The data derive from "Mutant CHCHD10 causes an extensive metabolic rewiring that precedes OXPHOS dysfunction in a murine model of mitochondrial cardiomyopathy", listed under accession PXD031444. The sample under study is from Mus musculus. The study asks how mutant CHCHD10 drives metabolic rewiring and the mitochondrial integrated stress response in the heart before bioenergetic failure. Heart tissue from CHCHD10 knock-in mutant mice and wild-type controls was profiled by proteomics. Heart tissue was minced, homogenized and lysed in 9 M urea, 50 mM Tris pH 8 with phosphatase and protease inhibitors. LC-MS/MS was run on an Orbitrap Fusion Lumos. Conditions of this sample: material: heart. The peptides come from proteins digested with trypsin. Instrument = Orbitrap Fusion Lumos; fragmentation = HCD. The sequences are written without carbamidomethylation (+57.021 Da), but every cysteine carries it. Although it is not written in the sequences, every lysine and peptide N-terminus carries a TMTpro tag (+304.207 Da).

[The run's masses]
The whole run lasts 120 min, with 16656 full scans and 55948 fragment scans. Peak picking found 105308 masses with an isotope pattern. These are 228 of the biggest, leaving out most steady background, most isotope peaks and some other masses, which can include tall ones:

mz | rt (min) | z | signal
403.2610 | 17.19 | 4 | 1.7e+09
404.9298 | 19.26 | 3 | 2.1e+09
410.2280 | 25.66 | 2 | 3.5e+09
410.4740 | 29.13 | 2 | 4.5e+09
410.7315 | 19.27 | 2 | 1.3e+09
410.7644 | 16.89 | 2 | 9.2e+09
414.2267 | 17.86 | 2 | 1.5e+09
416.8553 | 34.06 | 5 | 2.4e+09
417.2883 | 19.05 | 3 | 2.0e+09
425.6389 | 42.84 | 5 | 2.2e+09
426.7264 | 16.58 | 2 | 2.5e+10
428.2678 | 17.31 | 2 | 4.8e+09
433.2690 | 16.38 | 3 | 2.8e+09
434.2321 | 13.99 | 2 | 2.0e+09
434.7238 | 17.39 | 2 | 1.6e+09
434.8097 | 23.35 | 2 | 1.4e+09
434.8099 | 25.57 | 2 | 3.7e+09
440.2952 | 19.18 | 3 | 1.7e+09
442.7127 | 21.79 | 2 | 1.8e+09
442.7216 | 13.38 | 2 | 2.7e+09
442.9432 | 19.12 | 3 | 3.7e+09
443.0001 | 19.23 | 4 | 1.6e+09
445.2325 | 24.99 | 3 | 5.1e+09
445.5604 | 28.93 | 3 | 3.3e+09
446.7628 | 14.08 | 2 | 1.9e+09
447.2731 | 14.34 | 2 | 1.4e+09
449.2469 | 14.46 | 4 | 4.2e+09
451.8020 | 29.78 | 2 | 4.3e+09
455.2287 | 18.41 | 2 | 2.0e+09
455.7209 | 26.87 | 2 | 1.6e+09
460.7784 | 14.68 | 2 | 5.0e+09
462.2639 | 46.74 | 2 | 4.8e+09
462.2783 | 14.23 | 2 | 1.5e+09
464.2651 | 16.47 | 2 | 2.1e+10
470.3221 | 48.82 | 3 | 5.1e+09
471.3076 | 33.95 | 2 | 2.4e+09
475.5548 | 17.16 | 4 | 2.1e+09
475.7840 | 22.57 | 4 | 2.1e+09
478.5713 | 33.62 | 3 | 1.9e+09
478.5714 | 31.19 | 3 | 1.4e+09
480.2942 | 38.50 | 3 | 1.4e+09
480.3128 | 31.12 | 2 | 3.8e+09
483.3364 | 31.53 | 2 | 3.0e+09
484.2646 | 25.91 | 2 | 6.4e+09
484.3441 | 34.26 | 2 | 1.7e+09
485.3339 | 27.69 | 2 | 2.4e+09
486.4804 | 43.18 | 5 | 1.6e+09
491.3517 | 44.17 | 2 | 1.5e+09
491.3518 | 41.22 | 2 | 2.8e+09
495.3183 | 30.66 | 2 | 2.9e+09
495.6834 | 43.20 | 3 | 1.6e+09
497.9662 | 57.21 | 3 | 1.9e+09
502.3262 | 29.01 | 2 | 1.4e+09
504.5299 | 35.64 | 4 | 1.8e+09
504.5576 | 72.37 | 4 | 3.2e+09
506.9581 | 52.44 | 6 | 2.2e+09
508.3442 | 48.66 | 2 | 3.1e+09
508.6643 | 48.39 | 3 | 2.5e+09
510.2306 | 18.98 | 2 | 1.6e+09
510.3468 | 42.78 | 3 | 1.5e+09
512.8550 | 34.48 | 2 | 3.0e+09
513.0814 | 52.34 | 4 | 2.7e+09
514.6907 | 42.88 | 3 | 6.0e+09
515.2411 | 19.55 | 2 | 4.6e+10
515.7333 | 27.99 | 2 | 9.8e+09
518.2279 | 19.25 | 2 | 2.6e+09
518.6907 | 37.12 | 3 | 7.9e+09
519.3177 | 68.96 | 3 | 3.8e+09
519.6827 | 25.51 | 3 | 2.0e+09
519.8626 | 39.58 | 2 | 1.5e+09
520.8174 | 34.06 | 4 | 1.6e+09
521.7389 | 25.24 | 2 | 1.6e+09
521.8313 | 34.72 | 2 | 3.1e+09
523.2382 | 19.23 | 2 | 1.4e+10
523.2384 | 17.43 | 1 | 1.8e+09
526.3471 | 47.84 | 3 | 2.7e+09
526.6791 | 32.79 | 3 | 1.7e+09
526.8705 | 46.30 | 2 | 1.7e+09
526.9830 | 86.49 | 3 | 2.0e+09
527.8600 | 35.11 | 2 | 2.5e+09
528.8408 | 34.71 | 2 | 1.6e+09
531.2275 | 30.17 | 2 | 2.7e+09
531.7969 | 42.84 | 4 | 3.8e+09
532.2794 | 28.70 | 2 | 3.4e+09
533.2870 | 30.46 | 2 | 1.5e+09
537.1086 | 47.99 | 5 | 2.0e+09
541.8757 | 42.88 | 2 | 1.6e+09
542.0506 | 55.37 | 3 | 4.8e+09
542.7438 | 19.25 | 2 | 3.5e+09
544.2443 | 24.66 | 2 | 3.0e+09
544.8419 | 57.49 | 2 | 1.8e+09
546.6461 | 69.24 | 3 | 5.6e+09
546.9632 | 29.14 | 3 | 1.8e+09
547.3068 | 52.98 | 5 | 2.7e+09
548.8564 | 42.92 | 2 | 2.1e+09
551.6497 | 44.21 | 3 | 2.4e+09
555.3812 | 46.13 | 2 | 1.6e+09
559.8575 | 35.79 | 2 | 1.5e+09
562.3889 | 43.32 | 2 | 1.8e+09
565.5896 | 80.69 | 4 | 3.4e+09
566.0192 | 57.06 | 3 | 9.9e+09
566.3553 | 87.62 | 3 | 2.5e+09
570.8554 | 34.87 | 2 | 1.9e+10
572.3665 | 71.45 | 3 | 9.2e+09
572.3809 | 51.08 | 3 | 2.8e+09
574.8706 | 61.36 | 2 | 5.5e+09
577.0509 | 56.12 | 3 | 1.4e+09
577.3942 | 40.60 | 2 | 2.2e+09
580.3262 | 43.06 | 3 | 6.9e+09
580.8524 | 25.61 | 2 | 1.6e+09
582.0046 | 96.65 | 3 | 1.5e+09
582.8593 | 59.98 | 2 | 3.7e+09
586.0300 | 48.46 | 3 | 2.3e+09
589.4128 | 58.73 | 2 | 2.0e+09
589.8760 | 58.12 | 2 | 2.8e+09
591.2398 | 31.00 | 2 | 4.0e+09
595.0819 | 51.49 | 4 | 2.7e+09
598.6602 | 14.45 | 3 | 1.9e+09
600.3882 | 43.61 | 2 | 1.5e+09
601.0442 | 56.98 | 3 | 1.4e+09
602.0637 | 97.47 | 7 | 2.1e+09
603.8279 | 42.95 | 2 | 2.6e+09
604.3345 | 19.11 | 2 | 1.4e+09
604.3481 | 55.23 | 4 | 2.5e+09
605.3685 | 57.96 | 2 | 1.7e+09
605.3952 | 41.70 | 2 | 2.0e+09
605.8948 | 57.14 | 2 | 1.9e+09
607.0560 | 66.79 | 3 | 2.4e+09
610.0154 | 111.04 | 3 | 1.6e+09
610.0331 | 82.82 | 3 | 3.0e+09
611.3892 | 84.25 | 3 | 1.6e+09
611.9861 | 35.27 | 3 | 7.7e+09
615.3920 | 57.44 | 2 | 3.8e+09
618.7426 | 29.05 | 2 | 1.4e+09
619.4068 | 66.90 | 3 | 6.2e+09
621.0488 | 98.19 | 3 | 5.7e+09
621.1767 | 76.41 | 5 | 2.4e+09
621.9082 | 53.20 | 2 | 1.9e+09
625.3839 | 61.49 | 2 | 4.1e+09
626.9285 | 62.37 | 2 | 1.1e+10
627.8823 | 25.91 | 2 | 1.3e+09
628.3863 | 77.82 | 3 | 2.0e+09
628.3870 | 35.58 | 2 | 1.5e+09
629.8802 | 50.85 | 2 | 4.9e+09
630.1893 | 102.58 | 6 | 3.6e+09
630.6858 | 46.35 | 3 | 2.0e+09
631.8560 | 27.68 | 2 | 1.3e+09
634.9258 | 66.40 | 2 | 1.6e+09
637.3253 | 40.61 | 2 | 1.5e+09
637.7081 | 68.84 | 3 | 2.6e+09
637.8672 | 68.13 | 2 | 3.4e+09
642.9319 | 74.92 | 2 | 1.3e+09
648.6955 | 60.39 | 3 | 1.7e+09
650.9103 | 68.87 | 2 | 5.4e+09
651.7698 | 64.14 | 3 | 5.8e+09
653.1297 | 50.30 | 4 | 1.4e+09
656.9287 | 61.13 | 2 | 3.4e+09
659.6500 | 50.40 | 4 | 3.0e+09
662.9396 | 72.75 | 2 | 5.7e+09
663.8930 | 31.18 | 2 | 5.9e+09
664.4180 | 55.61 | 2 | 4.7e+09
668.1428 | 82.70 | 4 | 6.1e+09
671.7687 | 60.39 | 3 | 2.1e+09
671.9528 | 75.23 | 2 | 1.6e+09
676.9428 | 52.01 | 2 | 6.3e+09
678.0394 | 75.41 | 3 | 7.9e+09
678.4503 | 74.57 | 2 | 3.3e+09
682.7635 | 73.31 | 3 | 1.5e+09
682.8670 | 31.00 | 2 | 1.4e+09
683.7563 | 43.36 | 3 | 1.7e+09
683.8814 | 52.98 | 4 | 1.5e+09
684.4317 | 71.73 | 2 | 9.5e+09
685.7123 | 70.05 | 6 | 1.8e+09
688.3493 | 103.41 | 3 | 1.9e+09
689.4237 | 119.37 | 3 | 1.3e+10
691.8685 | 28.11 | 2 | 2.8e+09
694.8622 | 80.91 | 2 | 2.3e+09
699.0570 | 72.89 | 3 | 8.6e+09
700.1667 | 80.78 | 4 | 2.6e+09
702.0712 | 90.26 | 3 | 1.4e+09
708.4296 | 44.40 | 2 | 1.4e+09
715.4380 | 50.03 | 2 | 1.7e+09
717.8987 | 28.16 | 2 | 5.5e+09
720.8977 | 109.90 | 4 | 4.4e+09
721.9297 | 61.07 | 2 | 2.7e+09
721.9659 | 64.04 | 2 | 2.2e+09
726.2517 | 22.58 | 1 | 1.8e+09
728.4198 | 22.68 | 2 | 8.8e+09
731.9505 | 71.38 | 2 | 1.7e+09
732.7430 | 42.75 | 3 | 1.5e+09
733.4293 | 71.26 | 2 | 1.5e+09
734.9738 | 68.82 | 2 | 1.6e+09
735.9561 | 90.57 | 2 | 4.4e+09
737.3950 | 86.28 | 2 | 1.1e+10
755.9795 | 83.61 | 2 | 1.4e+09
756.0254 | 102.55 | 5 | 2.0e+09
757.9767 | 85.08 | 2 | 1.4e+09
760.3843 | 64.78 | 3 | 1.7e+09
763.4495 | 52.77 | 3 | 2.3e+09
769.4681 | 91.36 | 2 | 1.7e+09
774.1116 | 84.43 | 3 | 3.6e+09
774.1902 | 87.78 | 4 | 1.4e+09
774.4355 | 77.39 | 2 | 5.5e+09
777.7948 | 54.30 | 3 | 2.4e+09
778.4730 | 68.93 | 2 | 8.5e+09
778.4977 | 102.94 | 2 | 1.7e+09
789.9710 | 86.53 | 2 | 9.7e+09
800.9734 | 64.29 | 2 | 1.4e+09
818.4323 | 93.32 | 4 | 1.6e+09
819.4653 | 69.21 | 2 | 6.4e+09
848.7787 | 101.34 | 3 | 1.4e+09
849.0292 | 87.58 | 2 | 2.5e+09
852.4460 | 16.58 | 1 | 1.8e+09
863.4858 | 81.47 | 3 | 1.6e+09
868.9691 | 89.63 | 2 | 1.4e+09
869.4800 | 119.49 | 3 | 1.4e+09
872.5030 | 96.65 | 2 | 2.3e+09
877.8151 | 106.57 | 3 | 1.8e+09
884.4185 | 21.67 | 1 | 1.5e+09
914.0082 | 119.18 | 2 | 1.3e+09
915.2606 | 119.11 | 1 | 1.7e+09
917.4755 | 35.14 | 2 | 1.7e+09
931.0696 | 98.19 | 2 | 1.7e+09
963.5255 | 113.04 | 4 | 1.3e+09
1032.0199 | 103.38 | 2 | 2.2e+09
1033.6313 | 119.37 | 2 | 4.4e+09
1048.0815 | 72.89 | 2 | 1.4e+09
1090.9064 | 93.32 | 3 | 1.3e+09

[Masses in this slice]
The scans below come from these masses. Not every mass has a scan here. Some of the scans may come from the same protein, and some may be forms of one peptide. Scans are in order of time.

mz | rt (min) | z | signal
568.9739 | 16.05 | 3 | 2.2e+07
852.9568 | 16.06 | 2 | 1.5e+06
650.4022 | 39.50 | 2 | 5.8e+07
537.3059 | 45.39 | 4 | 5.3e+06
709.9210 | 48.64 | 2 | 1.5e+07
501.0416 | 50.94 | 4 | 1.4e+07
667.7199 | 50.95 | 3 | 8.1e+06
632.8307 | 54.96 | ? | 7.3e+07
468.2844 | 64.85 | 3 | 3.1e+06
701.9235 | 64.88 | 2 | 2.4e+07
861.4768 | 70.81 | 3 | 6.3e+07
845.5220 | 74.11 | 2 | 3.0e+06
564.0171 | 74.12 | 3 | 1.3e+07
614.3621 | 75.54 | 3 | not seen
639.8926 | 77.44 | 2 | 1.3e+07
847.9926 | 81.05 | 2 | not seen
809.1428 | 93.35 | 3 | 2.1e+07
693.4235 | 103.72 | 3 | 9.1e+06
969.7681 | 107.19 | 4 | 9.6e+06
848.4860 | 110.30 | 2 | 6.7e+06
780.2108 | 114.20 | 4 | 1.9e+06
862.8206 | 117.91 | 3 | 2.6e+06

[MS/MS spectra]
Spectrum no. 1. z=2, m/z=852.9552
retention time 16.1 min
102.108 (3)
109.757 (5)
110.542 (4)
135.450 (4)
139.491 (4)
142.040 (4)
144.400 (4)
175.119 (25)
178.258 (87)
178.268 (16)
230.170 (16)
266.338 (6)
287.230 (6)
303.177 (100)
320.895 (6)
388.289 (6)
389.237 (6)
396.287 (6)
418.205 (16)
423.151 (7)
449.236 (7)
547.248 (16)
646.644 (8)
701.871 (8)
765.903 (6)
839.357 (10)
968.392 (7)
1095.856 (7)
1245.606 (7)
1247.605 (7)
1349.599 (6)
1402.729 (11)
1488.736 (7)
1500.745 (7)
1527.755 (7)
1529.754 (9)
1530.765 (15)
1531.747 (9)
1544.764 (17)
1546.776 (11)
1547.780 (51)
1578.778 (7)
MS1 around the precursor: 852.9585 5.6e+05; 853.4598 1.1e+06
Shortlist:
1) KEYEEDGAR: 0.99
Source protein: Alpha-centractin (Actr1a, P61164)
Explained peaks: y(1) +R 175.119 | y(3) +GA 303.177 | y(4) +D 418.205 | y(5) +E 547.248 | y(7) +YE 839.357 | y(8) +E 968.392 | b(6) 1402.729 | b(6)++ 701.871 | b(8)++ +GA 765.903

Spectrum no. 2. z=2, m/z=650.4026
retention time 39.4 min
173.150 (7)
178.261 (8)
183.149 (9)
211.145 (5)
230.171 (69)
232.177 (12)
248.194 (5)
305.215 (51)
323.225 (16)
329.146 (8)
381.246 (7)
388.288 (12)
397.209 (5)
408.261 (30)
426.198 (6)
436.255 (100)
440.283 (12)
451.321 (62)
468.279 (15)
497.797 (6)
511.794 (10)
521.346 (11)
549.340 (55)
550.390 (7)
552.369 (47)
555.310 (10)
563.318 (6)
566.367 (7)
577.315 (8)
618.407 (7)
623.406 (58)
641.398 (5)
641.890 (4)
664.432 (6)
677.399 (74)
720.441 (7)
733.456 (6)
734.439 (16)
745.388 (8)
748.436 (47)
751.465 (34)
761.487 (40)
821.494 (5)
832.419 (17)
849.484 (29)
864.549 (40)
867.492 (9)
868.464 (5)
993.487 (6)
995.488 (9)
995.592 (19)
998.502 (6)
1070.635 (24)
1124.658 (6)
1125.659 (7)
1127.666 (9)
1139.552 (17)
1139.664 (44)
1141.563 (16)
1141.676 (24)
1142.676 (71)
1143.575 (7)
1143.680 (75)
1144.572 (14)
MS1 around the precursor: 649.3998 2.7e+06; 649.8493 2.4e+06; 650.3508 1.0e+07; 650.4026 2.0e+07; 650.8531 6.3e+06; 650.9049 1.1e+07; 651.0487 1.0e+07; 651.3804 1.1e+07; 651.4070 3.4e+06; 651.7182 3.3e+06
Shortlist: no reliable match

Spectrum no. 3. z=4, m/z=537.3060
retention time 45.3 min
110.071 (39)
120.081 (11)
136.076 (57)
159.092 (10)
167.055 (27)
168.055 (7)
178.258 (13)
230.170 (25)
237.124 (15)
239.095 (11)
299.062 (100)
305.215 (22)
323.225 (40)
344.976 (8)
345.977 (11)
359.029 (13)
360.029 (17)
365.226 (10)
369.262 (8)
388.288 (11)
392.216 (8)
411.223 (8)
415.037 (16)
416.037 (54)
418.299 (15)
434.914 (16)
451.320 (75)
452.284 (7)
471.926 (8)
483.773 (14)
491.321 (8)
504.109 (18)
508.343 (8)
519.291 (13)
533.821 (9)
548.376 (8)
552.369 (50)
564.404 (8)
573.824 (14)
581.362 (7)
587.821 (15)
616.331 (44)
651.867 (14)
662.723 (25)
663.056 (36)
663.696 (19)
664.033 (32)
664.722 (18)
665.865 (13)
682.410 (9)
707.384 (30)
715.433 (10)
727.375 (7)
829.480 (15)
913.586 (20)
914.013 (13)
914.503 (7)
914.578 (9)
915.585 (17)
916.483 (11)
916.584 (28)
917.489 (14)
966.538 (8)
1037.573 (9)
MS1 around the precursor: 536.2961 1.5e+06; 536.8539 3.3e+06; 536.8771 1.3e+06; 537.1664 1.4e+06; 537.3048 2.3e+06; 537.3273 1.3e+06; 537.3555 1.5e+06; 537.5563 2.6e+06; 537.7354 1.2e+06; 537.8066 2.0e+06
Shortlist:
1) IYTFHAHGVTYTK: 0.99
Source protein: Ceruloplasmin (Cp, Q61147)
Explained peaks: y(1) +K 451.320 | y(2) +T 552.369 | y(3) +Y 715.433 | b(1) +I 418.299 | b(2) +Y 581.362 | b(3) +T 682.410 | b(4) +F 829.480 | b(5) +H 966.538 | b(5)++ 483.773 | b(6) +A 1037.573 | b(6)++ 519.291 | b(7)++ +H 587.821 | b(7)+++ 392.216 | b(8)++ +G 616.331 | b(8)+++ 411.223 | b(9)++ +V 665.865 | b(10)-H2O++ 707.384 | imm(H) 110.071 | imm(F) 120.081 | imm(Y) 136.076 | whole tag 305.215

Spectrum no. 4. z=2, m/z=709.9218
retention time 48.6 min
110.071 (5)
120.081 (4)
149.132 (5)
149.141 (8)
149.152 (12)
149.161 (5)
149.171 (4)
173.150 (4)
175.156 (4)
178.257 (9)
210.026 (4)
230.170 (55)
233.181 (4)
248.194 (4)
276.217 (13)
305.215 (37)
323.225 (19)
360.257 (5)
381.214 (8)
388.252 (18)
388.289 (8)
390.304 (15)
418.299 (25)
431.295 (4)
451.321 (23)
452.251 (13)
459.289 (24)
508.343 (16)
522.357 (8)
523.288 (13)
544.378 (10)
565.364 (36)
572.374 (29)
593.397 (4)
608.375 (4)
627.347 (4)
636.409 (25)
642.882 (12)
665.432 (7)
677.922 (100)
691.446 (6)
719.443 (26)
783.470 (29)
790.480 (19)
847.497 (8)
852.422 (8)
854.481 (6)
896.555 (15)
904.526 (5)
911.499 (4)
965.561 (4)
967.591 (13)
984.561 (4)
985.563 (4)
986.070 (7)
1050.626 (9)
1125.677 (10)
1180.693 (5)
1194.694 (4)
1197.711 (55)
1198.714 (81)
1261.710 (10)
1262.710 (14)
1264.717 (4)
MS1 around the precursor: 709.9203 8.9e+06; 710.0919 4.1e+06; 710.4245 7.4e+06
Shortlist:
1) M[Oxidation]ALFAGGK: 0.99
Source protein: Transmembrane emp24 domain-containing protein 4 (Tmed4, Q8R1V4)
Explained peaks: y(1) +K 451.321 | y(2) +G 508.343 | y(3) +G 565.364 | y(5) +FA 783.470 | y(6) +L 896.555 | y(7) +A 967.591 | b(1) +M[Oxidation] 452.251 | b(2) +A 523.288 | b(5) +LFA 854.481 | b(6) +G 911.499 | b(2)-CH4SO 459.289 | b(3)-CH4SO 572.374 | b(4)-CH4SO 719.443 | b(5)-CH4SO 790.480 | b(6)-CH4SO 847.497 | b(7)-CH4SO 904.526 | a(3) 608.375 | precursor-CH4SO++ 677.922 | imm(F) 120.081 | whole tag 305.215

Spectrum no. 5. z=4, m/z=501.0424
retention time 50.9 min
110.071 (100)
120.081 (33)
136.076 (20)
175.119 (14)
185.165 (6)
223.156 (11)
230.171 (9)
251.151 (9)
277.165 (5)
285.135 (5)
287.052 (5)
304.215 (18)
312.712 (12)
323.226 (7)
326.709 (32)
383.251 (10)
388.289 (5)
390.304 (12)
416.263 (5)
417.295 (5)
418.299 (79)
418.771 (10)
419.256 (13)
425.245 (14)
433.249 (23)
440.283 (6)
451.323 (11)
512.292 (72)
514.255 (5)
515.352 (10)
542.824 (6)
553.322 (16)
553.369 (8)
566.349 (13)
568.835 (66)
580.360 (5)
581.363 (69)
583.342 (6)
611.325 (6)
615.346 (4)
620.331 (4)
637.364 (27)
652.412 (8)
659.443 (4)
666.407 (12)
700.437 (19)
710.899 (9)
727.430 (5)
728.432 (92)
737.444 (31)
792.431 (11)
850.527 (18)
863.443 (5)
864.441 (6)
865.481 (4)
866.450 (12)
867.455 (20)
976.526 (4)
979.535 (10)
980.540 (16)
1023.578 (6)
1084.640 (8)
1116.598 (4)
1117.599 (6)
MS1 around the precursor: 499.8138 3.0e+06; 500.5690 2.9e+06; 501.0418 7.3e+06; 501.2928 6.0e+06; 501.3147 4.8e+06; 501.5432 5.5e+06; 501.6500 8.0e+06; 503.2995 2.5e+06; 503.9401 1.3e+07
Shortlist:
1) LYFHIGETEKR: 0.99
Source protein: Transmembrane emp24 domain-containing protein 4 (Tmed4, Q8R1V4)
Explained peaks: y(1) +R 175.119 | y(2)++ +K 304.215 | y(4)++ +TE 419.256 | y(6) +GE 1023.578 | y(6)++ 512.292 | y(7)++ +I 568.835 | y(8)++ +H 637.364 | y(8)+++ 425.245 | y(9)++ +F 710.899 | y(10)++ +Y 792.431 | b(1) +L 418.299 | b(2) +Y 581.363 | b(3) +F 728.432 | b(4)++ +H 433.249 | a(1) 390.304 | a(2) 553.369 | a(3) 700.437 | internal-HI-CO 223.156 | internal-HI 251.151 | internal-FH 285.135 | imm(H) 110.071 | imm(F) 120.081 | imm(Y) 136.076

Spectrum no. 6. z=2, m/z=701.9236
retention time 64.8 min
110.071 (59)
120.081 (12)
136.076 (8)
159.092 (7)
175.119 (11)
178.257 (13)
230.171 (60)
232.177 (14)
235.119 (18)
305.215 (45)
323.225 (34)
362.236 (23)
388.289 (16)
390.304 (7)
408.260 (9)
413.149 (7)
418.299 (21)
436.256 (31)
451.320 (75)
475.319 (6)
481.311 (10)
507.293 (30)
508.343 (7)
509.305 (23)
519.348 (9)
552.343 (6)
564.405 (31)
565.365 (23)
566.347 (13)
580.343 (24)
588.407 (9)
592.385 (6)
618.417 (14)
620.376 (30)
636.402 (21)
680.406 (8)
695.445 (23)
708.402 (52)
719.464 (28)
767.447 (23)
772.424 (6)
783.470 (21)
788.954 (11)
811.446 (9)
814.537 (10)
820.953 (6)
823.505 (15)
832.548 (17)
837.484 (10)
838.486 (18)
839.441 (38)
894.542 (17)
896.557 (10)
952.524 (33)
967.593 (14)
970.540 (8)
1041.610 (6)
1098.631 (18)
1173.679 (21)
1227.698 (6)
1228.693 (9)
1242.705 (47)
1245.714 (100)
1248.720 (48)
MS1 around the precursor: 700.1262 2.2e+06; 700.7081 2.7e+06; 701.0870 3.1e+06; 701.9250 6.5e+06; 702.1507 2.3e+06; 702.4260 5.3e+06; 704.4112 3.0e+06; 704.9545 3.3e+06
Compared with scan 4, the neutral mass is about 16.00 Da lighter. Recurring here: that scan's y(1), y(2), y(3), y(5), y(6) and y(7). Moved by the same mass: that scan's b(1) to 436.256, b(2) to 507.293, b(5) to 838.486.
Shortlist:
1) MALFAGGK: 0.99
Source protein: Transmembrane emp24 domain-containing protein 4 (Tmed4, Q8R1V4)
Explained peaks: y(1) +K 451.320 | y(2) +G 508.343 | y(3) +G 565.365 | y(4) +A 636.402 | y(5) +F 783.470 | y(6) +L 896.557 | y(7) +A 967.593 | b(1) +M 436.256 | b(2) +A 507.293 | b(3) +L 620.376 | b(4) +F 767.447 | b(5) +A 838.486 | b(7) +GG 952.524 | a(1) 408.260 | a(3) 592.385 | imm(F) 120.081 | whole tag 305.215

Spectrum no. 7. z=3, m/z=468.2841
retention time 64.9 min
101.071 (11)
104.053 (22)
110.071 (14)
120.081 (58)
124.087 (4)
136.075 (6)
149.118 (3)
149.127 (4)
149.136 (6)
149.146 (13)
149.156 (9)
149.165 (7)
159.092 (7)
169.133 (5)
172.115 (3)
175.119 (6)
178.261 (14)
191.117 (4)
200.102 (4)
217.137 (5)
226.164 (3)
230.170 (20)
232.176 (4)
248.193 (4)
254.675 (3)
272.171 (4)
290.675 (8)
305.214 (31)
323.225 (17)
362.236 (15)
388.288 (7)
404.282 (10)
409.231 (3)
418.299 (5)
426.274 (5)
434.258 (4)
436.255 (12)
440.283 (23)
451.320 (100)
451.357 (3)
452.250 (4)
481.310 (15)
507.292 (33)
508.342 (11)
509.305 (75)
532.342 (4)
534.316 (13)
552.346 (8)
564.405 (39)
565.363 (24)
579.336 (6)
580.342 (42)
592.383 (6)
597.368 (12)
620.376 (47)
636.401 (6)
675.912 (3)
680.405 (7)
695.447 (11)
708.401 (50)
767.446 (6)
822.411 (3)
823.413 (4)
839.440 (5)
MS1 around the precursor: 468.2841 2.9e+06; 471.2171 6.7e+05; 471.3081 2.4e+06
Same neutral mass as scan 6, at another charge and at about the same time. Shared peaks include scan 6's b(1), b(2), b(3), b(4), y(1), y(2), y(3) and y(4).
Shortlist:
1) MALFAGGK: 0.99
Source protein: Transmembrane emp24 domain-containing protein 4 (Tmed4, Q8R1V4)
Explained peaks: y(1) +K 451.320 | y(1)++ 226.164 | y(2) +G 508.342 | y(2)++ 254.675 | y(3) +G 565.363 | y(4) +A 636.401 | b(1) +M 436.255 | b(2) +A 507.292 | b(3) +L 620.376 | b(4) +F 767.446 | a(3) 592.383 | imm(M) 104.053 | imm(F) 120.081 | whole tag 305.214

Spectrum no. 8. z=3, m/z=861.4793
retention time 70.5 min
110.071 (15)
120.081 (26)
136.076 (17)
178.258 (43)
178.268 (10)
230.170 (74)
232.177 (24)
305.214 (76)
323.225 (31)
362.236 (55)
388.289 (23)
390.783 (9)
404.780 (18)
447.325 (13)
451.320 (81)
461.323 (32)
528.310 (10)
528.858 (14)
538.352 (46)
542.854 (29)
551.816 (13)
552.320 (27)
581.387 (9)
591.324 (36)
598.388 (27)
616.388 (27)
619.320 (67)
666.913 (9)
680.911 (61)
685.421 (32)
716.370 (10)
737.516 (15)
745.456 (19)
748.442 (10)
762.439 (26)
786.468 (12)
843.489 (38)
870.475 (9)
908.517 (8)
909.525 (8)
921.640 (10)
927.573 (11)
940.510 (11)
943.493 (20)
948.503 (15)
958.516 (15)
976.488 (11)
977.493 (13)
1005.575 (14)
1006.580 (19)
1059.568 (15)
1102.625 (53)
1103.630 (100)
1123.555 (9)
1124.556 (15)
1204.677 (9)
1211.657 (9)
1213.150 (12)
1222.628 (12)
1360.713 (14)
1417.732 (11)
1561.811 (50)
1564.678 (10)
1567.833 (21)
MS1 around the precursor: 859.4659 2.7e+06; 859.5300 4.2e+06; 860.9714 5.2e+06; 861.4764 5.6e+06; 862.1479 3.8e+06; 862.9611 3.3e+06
Shortlist:
1) KALYFEYTDGTFSK: 0.90
Source protein: Ceruloplasmin (Cp, Q61147)
Explained peaks: y(1) +K 451.320 | y(2) +S 538.352 | y(3) +F 685.421 | y(4) +T 786.468 | y(5) +G 843.489 | y(6) +D 958.516 | y(7) +T 1059.568 | y(8) +Y 1222.628 | b(1) +K 737.516 | b(2)++ +A 404.780 | b(3) +L 921.640 | b(3)++ 461.323 | b(4)++ +Y 542.854 | b(5)++ +F 616.388 | b(6)++ +E 680.911 | b(7)++ +Y 762.439 | b(9)++ +TD 870.475 | y(6)-H2O 940.510 | imm(F) 120.081 | imm(Y) 136.076 | whole tag 305.214
Another precursor seems to contribute: GPCPPYFFK, charge 2, m/z 860.97; its peaks: y(2) 598.388 | b(3) 619.320 | b(4) 716.370 | y(3) 745.456 | y(4) 908.517 | b(6) 976.488 | y(5) 1005.575 | y(6) 1102.625 | b(7) 1123.555

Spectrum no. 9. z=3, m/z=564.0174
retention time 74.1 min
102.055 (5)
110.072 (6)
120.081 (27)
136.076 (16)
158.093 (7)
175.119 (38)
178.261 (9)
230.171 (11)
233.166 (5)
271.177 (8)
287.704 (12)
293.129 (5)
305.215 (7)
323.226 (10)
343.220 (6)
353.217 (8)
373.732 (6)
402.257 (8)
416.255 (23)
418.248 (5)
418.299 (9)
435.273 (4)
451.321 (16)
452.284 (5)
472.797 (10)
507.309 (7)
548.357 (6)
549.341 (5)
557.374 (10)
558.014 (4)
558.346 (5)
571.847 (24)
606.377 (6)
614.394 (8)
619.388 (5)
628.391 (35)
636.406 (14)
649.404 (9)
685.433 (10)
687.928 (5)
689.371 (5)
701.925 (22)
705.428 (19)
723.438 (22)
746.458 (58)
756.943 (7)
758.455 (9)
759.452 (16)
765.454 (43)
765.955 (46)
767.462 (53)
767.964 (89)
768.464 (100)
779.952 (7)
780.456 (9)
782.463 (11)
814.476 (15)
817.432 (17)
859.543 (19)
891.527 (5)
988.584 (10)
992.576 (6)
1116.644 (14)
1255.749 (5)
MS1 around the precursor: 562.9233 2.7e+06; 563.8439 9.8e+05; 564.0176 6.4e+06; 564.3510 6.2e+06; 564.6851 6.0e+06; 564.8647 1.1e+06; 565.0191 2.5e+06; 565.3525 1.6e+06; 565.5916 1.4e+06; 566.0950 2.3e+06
Shortlist:
1) LRQELPTLFLR: 0.99
Source protein: Uncharacterized protein (2310061I04Rik, Q3UM69)
Explained peaks: y(1) +R 175.119 | y(3) +FL 435.273 | y(4) +L 548.357 | y(5) +T 649.404 | y(6) +P 746.458 | y(6)++ 373.732 | y(7) +L 859.543 | y(8) +E 988.584 | y(9) +Q 1116.644 | b(1) +L 418.299 | b(2)++ +R 287.704 | b(4)++ +QE 416.255 | b(5)++ +L 472.797 | b(7)++ +PT 571.847 | b(8)++ +L 628.391 | b(9)++ +F 701.925 | y(1)-NH3 158.093 | y(2)-NH3 271.177 | y(3)-NH3 418.248 | b(2)-NH3 557.374 | b(3)-NH3 685.433 | b(3)-NH3++ 343.220 | b(4)-NH3 814.476 | b(8)-H2O++ 619.388 | precursor-H2O+++ 558.014 | precursor-NH3+++ 558.346 | imm(E) 102.055 | imm(F) 120.081 | whole tag 305.215

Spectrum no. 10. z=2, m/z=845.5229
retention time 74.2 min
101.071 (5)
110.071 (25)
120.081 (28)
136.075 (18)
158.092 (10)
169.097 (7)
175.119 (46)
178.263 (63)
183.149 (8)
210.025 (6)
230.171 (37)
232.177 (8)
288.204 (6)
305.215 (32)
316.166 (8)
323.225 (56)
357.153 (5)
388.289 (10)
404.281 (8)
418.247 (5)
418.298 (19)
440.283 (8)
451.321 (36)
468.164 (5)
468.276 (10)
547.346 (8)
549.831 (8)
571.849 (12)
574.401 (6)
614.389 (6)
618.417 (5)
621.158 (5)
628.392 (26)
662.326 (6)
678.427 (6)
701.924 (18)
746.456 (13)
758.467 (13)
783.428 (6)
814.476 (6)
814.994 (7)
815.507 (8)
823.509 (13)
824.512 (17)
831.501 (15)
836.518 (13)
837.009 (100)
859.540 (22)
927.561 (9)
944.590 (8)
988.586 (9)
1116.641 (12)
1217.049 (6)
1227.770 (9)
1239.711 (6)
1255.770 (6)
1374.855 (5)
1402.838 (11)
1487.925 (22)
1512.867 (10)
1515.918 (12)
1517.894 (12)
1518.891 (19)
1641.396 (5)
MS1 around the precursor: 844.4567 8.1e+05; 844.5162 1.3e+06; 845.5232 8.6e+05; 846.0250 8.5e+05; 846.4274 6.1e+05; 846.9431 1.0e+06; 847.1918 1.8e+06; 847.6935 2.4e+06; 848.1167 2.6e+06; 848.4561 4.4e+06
The same neutral mass as scan 9, at another charge and at about the same time. The peaks in common include scan 9's b(7)++, b(8)++, b(9)++, y(1), y(6), y(7), y(8) and y(9).
Shortlist:
1) LRQELPTLFLR: 0.99
Source protein: Uncharacterized protein (2310061I04Rik, Q3UM69)
Explained peaks: y(1) +R 175.119 | y(2) +L 288.204 | y(6) 746.456 | y(7) +L 859.540 | y(8) +E 988.586 | y(9) +Q 1116.641 | b(1) +L 418.298 | b(2) +R 574.401 | b(4) +QE 831.501 | b(5) +L 944.590 | b(7)++ +PT 571.849 | b(8) +L 1255.770 | b(8)++ 628.392 | b(9) +F 1402.838 | b(9)++ 701.924 | b(10) +L 1515.918 | b(10)++ 758.467 | y(1)-NH3 158.092 | y(3)-NH3 418.247 | b(4)-NH3 814.476 | b(5)-NH3 927.561 | a(8) 1227.770 | a(10) 1487.925 | precursor-H2O++ 836.518 | precursor-NH3++ 837.009 | imm(Q) 101.071 | imm(F) 120.081 | whole tag 305.215

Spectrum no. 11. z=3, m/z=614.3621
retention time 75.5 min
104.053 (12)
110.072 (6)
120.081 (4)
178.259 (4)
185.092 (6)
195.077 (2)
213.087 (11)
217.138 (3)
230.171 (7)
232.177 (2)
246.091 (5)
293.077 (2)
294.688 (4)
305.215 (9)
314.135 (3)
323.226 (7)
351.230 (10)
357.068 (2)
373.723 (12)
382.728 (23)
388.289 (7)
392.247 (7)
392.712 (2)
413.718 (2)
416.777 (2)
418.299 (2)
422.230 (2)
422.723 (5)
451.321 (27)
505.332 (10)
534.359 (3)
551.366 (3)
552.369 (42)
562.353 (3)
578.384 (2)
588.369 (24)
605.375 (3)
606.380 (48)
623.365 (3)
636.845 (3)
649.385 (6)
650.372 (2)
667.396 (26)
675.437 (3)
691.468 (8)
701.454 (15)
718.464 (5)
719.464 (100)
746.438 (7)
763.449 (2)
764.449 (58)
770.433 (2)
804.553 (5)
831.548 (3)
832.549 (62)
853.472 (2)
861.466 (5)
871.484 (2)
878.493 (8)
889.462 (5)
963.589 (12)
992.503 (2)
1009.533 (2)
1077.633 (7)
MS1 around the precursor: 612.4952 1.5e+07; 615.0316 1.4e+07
Shortlist:
1) SLTLLMNPDTK: 0.99
Source protein: Ceruloplasmin (Cp, Q61147)
Explained peaks: y(1) +K 451.321 | y(2) +T 552.369 | y(3) +D 667.396 | y(4) +P 764.449 | y(4)++ 382.728 | y(5) +N 878.493 | y(6) +M 1009.533 | b(1) +S 392.247 | b(2) +L 505.332 | b(3) +T 606.380 | b(4) +L 719.464 | b(5) +L 832.549 | b(6) +M 963.589 | b(7) +N 1077.633 | y(2)-H2O 534.359 | y(3)-H2O 649.385 | y(3)-NH3 650.372 | y(4)-H2O 746.438 | y(4)-H2O++ 373.723 | y(5)-NH3 861.466 | y(6)-NH3 992.503 | b(3)-H2O 588.369 | b(4)-H2O 701.454 | a(3) 578.384 | a(4) 691.468 | a(5) 804.553 | internal-PD-CO 185.092 | internal-PD 213.087 | internal-MN 246.091 | internal-PDT 314.135 | imm(M) 104.053 | whole tag 305.215

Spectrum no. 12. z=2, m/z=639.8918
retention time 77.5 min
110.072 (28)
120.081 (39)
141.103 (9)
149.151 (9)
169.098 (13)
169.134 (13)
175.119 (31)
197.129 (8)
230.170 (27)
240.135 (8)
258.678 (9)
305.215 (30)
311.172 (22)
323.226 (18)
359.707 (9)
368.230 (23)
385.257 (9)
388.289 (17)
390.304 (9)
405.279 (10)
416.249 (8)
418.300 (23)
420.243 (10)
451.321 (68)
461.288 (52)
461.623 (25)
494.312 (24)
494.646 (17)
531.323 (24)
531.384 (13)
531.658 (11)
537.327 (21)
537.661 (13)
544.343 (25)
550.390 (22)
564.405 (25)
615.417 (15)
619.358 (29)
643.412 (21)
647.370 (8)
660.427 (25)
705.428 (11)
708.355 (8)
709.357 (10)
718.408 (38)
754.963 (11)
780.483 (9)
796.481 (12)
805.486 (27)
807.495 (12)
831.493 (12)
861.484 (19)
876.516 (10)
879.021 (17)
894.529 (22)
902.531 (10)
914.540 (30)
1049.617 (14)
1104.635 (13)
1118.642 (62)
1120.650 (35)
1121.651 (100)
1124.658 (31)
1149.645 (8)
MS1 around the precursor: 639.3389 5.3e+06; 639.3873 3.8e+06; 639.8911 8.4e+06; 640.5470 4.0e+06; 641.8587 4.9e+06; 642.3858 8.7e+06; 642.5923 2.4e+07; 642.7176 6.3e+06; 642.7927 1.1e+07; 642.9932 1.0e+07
Shortlist:
1) LIEFSPLR: 0.99
Source protein: N-acetylgalactosamine kinase (Galk2, Q68FH4)
Explained peaks: y(1) +R 175.119 | y(3) +PL 385.257 | y(5) +FS 619.358 | y(7) +IE 861.484 | b(1) +L 418.300 | b(2) +I 531.384 | b(3) +E 660.427 | b(4) +F 807.495 | b(5) +S 894.529 | y(3)-NH3 368.230 | b(5)-H2O 876.516 | a(1) 390.304 | imm(F) 120.081 | whole tag 305.215

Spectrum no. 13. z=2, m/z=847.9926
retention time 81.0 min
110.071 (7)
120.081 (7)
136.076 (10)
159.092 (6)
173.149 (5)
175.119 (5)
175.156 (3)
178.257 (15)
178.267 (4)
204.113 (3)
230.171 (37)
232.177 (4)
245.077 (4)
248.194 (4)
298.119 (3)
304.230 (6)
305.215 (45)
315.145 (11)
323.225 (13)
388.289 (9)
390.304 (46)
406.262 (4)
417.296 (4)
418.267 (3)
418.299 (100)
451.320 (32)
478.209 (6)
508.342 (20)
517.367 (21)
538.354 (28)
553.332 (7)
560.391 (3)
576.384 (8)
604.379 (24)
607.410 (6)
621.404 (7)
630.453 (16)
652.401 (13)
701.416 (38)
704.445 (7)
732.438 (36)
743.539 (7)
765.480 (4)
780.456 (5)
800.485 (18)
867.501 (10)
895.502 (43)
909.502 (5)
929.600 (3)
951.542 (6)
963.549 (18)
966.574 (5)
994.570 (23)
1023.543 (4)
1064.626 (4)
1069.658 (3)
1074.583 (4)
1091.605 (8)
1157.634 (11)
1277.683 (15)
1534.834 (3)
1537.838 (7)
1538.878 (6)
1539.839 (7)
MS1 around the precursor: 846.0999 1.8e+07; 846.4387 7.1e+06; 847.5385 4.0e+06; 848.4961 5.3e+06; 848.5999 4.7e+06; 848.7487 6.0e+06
Shortlist:
1) IWQYVYSK: 0.99
Source protein: Beta-centractin (Actr1b, Q8R5C5) (or a close relative)
Explained peaks: y(1) +K 451.320 | y(2) +S 538.354 | y(3) +Y 701.416 | y(4) +V 800.485 | y(5) +Y 963.549 | y(6) +Q 1091.605 | y(7) +W 1277.683 | b(1) +I 418.299 | b(2) +W 604.379 | b(3) +Q 732.438 | b(4) +Y 895.502 | b(5) +V 994.570 | b(6) +Y 1157.634 | y(6)-NH3 1074.583 | a(1) 390.304 | a(2) 576.384 | a(3) 704.445 | a(4) 867.501 | a(5) 966.574 | internal-WQ 315.145 | internal-WQY 478.209 | imm(Y) 136.076 | imm(W) 159.092 | whole tag 305.215
Another precursor seems to contribute: LVLLGESAVGK, charge 2, m/z 847.54; its peaks: y(2) 508.342 | b(2) 517.367 | y(3) 607.410 | b(3) 630.453 | b(4) 743.539 | y(5) 765.480 | b(6) 929.600 | y(7) 951.542 | y(8) 1064.626

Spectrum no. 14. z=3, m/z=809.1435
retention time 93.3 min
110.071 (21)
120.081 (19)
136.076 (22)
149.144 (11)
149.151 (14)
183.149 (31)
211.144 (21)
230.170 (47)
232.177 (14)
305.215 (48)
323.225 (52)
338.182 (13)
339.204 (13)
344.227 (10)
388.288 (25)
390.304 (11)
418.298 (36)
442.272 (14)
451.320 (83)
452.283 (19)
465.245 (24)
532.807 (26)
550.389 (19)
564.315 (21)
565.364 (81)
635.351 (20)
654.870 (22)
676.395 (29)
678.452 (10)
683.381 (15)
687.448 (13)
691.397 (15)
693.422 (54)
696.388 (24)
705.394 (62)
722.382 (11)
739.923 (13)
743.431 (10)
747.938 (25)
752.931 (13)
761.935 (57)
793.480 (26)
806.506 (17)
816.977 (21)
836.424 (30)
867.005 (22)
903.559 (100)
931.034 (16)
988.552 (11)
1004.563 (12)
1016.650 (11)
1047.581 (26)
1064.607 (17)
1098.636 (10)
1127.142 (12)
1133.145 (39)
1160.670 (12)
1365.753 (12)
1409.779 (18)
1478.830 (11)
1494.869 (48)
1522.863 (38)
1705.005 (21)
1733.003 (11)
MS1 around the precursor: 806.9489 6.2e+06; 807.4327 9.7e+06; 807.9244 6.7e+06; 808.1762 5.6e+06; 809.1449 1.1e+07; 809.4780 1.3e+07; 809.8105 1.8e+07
Shortlist:
1) LFLDRDLMTLPIQNK: 0.99
Source protein: Ferrochelatase, mitochondrial (Fech, P22315)
Explained peaks: y(1) +K 451.320 | y(3) +QN 693.422 | y(4) +I 806.506 | y(5) +P 903.559 | y(5)++ 452.283 | y(6) +L 1016.650 | y(11)++ 816.977 | y(14)++ +FLD 1004.563 | b(1) +L 418.298 | b(2) +F 565.364 | b(3) +L 678.452 | b(4) +D 793.480 | b(6) +RD 1064.607 | b(6)++ 532.807 | b(8)++ +LM 654.870 | b(9) +T 1409.779 | b(9)++ 705.394 | b(10) +L 1522.863 | b(10)++ 761.935 | b(12) +PI 1733.003 | b(12)++ 867.005 | b(13)++ +Q 931.034 | y(3)-NH3 676.395 | b(6)-NH3 1047.581 | b(7)-NH3 1160.670 | b(9)-H2O++ 696.388 | b(10)-H2O++ 752.931 | a(1) 390.304 | a(10) 1494.869 | a(12) 1705.005 | internal-LP-CO 183.149 | internal-LP 211.144 | internal-PIQ 339.204 | imm(F) 120.081 | whole tag 305.215

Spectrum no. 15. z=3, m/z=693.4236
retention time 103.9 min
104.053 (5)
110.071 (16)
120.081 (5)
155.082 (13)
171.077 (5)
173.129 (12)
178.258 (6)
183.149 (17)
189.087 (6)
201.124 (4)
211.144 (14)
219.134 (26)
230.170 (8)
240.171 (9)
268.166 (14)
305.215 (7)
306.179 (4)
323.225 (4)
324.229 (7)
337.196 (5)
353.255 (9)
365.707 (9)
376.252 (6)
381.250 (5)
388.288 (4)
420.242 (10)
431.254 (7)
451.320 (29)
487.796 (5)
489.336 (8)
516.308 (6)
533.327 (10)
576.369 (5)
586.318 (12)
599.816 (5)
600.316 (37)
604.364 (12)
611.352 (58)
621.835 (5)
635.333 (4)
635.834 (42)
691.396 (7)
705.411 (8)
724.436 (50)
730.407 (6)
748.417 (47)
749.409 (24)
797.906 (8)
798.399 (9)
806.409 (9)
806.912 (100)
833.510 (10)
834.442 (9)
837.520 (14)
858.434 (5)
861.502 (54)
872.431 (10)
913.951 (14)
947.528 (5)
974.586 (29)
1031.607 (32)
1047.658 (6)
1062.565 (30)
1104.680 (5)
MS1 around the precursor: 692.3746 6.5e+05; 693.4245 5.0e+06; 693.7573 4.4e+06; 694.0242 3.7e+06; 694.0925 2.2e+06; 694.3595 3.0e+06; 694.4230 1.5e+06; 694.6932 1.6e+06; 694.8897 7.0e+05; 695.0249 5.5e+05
Shortlist:
1) DIASGLIGPLILCK: 0.99
Source protein: Ceruloplasmin (Cp, Q61147)
Explained peaks: y(1) +K 451.320 | y(2) +C 611.352 | y(2)++ 306.179 | y(3) +L 724.436 | y(4) +I 837.520 | y(6) +PL 1047.658 | y(7) +G 1104.680 | b(1) +D 420.242 | b(2) +I 533.327 | b(3) +A 604.364 | b(4) +S 691.396 | b(5) +G 748.417 | b(6) +L 861.502 | b(7) +I 974.586 | b(8) +G 1031.607 | b(5)-H2O 730.407 | a(3) 576.369 | a(6) 833.510 | internal-IGP 268.166 | internal-PLI 324.229 | internal-LIGP 381.250 | whole tag 305.215

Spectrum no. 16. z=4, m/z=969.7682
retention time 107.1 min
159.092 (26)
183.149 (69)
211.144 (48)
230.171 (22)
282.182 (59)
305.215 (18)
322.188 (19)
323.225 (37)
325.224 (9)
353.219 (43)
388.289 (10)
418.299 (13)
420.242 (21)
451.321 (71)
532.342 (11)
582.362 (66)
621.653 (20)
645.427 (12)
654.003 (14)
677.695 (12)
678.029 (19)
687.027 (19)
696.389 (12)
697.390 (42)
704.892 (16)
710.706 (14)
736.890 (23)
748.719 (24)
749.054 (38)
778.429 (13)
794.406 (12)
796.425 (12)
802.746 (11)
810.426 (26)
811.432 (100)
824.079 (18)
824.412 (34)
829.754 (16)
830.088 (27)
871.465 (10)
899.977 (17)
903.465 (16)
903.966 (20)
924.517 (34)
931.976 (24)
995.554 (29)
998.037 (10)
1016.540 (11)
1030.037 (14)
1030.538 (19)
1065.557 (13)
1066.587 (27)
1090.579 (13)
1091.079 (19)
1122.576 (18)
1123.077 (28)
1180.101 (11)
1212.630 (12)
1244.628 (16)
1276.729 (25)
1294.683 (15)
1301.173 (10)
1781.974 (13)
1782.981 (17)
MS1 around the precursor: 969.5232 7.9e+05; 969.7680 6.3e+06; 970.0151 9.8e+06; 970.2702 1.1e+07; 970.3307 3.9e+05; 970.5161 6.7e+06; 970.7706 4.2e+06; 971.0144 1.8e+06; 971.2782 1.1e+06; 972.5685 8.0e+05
Shortlist: unidentified

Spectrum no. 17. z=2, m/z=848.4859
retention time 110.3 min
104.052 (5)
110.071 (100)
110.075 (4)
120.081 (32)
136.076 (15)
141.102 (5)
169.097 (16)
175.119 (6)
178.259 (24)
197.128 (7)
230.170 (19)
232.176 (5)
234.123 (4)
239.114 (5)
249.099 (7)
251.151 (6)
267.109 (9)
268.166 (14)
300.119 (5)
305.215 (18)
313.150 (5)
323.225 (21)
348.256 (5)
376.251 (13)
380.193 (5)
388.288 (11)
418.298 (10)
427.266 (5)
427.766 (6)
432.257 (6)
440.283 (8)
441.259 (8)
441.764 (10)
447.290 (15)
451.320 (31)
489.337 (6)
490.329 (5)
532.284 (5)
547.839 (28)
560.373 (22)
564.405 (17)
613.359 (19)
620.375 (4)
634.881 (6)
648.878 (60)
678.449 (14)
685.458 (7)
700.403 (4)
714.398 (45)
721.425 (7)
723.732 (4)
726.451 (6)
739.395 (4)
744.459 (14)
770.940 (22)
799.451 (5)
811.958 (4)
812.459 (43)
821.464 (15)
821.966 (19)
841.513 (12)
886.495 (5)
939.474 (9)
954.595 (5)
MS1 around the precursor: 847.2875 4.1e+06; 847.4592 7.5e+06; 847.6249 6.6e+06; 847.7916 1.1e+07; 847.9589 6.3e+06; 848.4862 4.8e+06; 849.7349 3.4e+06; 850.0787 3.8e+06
Shortlist: no peptide assigned

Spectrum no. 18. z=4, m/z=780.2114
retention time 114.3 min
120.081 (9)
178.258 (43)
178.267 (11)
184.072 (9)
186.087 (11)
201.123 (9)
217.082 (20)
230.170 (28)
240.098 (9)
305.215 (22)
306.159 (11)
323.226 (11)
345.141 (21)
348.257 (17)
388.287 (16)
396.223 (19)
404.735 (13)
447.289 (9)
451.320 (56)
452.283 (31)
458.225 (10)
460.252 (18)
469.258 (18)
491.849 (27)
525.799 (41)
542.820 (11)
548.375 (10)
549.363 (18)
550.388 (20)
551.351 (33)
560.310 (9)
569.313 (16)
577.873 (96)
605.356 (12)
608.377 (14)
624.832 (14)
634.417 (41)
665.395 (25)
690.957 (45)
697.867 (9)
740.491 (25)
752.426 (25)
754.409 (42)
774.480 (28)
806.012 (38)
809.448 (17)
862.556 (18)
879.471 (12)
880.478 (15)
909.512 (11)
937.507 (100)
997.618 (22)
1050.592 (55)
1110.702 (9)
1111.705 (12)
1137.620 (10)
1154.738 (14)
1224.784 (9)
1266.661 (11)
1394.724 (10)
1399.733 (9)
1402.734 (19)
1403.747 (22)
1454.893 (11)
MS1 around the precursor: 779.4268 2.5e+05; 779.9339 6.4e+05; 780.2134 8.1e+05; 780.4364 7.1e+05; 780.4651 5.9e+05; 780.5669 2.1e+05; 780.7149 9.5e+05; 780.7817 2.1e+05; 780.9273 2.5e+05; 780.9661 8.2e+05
Shortlist:
1) FVGGSGQISEQIMVLLGDKVK: 0.99
Source protein: Amine oxidase [flavin-containing] A (Maoa, Q64133)
Explained peaks: y(1) +K 451.320 | y(2) +V 550.388 | y(3)++ +K 491.849 | y(4)++ +D 549.363 | y(5) +G 1154.738 | y(5)++ 577.873 | y(6)++ +L 634.417 | y(7)++ +L 690.957 | y(8)++ +V 740.491 | y(9)++ +M 806.012 | y(10)++ +I 862.556 | b(1) +F 452.283 | b(2) +V 551.351 | b(3) +G 608.377 | b(4) +G 665.395 | b(5) +S 752.426 | b(6) +G 809.448 | b(7) +Q 937.507 | b(8) +I 1050.592 | b(9) +S 1137.620 | b(10) +E 1266.661 | b(11) +Q 1394.724 | a(7) 909.512 | internal-GQ 186.087 | internal-IS 201.123 | internal-SE 217.082 | internal-SEQ 345.141 | internal-QISE 458.225 | internal-GDK 605.356 | imm(F) 120.081 | whole tag 305.215

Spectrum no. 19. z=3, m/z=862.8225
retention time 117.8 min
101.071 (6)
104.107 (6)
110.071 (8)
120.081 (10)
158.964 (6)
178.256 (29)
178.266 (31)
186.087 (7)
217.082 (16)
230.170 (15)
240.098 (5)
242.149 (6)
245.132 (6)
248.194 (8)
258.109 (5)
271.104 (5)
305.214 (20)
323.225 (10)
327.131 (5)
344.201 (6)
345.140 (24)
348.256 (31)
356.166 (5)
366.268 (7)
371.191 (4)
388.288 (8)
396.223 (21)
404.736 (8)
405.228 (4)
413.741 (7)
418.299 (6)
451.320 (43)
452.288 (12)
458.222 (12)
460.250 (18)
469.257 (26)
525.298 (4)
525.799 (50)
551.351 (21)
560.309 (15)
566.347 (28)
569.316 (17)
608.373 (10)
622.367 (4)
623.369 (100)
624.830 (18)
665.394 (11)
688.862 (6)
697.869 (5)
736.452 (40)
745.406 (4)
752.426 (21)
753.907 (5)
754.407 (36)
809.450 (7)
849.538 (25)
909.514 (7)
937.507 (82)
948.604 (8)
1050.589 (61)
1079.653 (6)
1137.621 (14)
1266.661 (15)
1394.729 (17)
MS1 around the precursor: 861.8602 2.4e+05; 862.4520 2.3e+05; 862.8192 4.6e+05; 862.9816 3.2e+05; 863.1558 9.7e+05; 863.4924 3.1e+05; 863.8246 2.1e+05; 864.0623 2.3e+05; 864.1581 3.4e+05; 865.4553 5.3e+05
Relative to scan 18, the neutral mass is about 531.37 Da lighter. Shared peaks include scan 18's b(5), b(6), b(7), b(8), b(9), b(10), b(11) and y(1). Moved by the same mass: that scan's y(5) to 623.369 (y(3) here).
Shortlist:
1) FVGGSGQISEQIMVLLGDK: 0.99
Source protein: Amine oxidase [flavin-containing] A (Maoa, Q64133)
Explained peaks: y(1) +K 451.320 | y(2) +D 566.347 | y(3) +G 623.369 | y(4) +L 736.452 | y(5) +L 849.538 | y(6) +V 948.604 | y(7) +M 1079.653 | b(1) +F 452.288 | b(2) +V 551.351 | b(3) +G 608.373 | b(4) +G 665.394 | b(5) +S 752.426 | b(6) +G 809.450 | b(7) +Q 937.507 | b(8) +I 1050.589 | b(9) +S 1137.621 | b(10) +E 1266.661 | b(11) +Q 1394.729 | a(7) 909.514 | internal-GQ 186.087 | internal-SE 217.082 | internal-EQ-H2O 240.098 | internal-QI 242.149 | internal-IM 245.132 | internal-EQ 258.109 | internal-SEQ-H2O 327.131 | internal-IMV 344.201 | internal-SEQ 345.140 | internal-EQI 371.191 | internal-QISE 458.222 | imm(Q) 101.071 | imm(F) 120.081 | whole tag 305.214

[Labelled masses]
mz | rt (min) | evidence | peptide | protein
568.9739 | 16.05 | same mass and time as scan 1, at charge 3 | KEYEEDGAR | Actr1a
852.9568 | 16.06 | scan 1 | KEYEEDGAR | Actr1a
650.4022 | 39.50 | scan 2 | unlabelled | -
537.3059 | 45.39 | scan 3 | IYTFHAHGVTYTK | Cp
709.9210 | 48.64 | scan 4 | M[Oxidation]ALFAGGK | Tmed4
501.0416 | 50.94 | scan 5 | LYFHIGETEKR | Tmed4
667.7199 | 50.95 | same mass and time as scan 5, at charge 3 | LYFHIGETEKR | Tmed4
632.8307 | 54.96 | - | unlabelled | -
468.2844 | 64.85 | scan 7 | MALFAGGK | Tmed4
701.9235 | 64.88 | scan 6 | MALFAGGK | Tmed4
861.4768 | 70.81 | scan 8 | KALYFEYTDGTFSK | Cp
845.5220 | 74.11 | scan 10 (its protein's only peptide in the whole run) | LRQELPTLFLR | Uncharacterized protein (Q3UM69) (rests on one peptide)
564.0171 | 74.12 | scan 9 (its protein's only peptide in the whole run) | LRQELPTLFLR | Uncharacterized protein (Q3UM69) (rests on one peptide)
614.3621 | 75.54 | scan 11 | SLTLLMNPDTK | Cp
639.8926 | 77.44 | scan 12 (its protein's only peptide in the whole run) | LIEFSPLR | Galk2 (rests on one peptide)
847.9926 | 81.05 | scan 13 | IWQYVYSK | Actr1b (or a close relative)
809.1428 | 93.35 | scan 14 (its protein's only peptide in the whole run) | LFLDRDLMTLPIQNK | Fech (rests on one peptide)
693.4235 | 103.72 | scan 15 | DIASGLIGPLILCK | Cp
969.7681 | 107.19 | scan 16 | unlabelled | -
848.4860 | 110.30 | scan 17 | unlabelled | -
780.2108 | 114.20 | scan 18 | FVGGSGQISEQIMVLLGDKVK | Maoa
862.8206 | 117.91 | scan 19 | FVGGSGQISEQIMVLLGDK | Maoa

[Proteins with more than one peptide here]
- Scans 3, 8, 11 and 15: 4 peptides of Ceruloplasmin (Cp, Q61147). These scans cover residues 69-82, 116-128, 187-200 and 677-687 of its 1061 residues.
- Scans 4, 5, 6 and 7: 2 peptides of Transmembrane emp24 domain-containing protein 4 (Tmed4, Q8R1V4). These scans cover residues 30-40 and 121-128 of its 227 residues.
- Scans 18 and 19: 2 peptides of Amine oxidase [flavin-containing] A (Maoa, Q64133). These scans cover residues 219-239 of its 526 residues.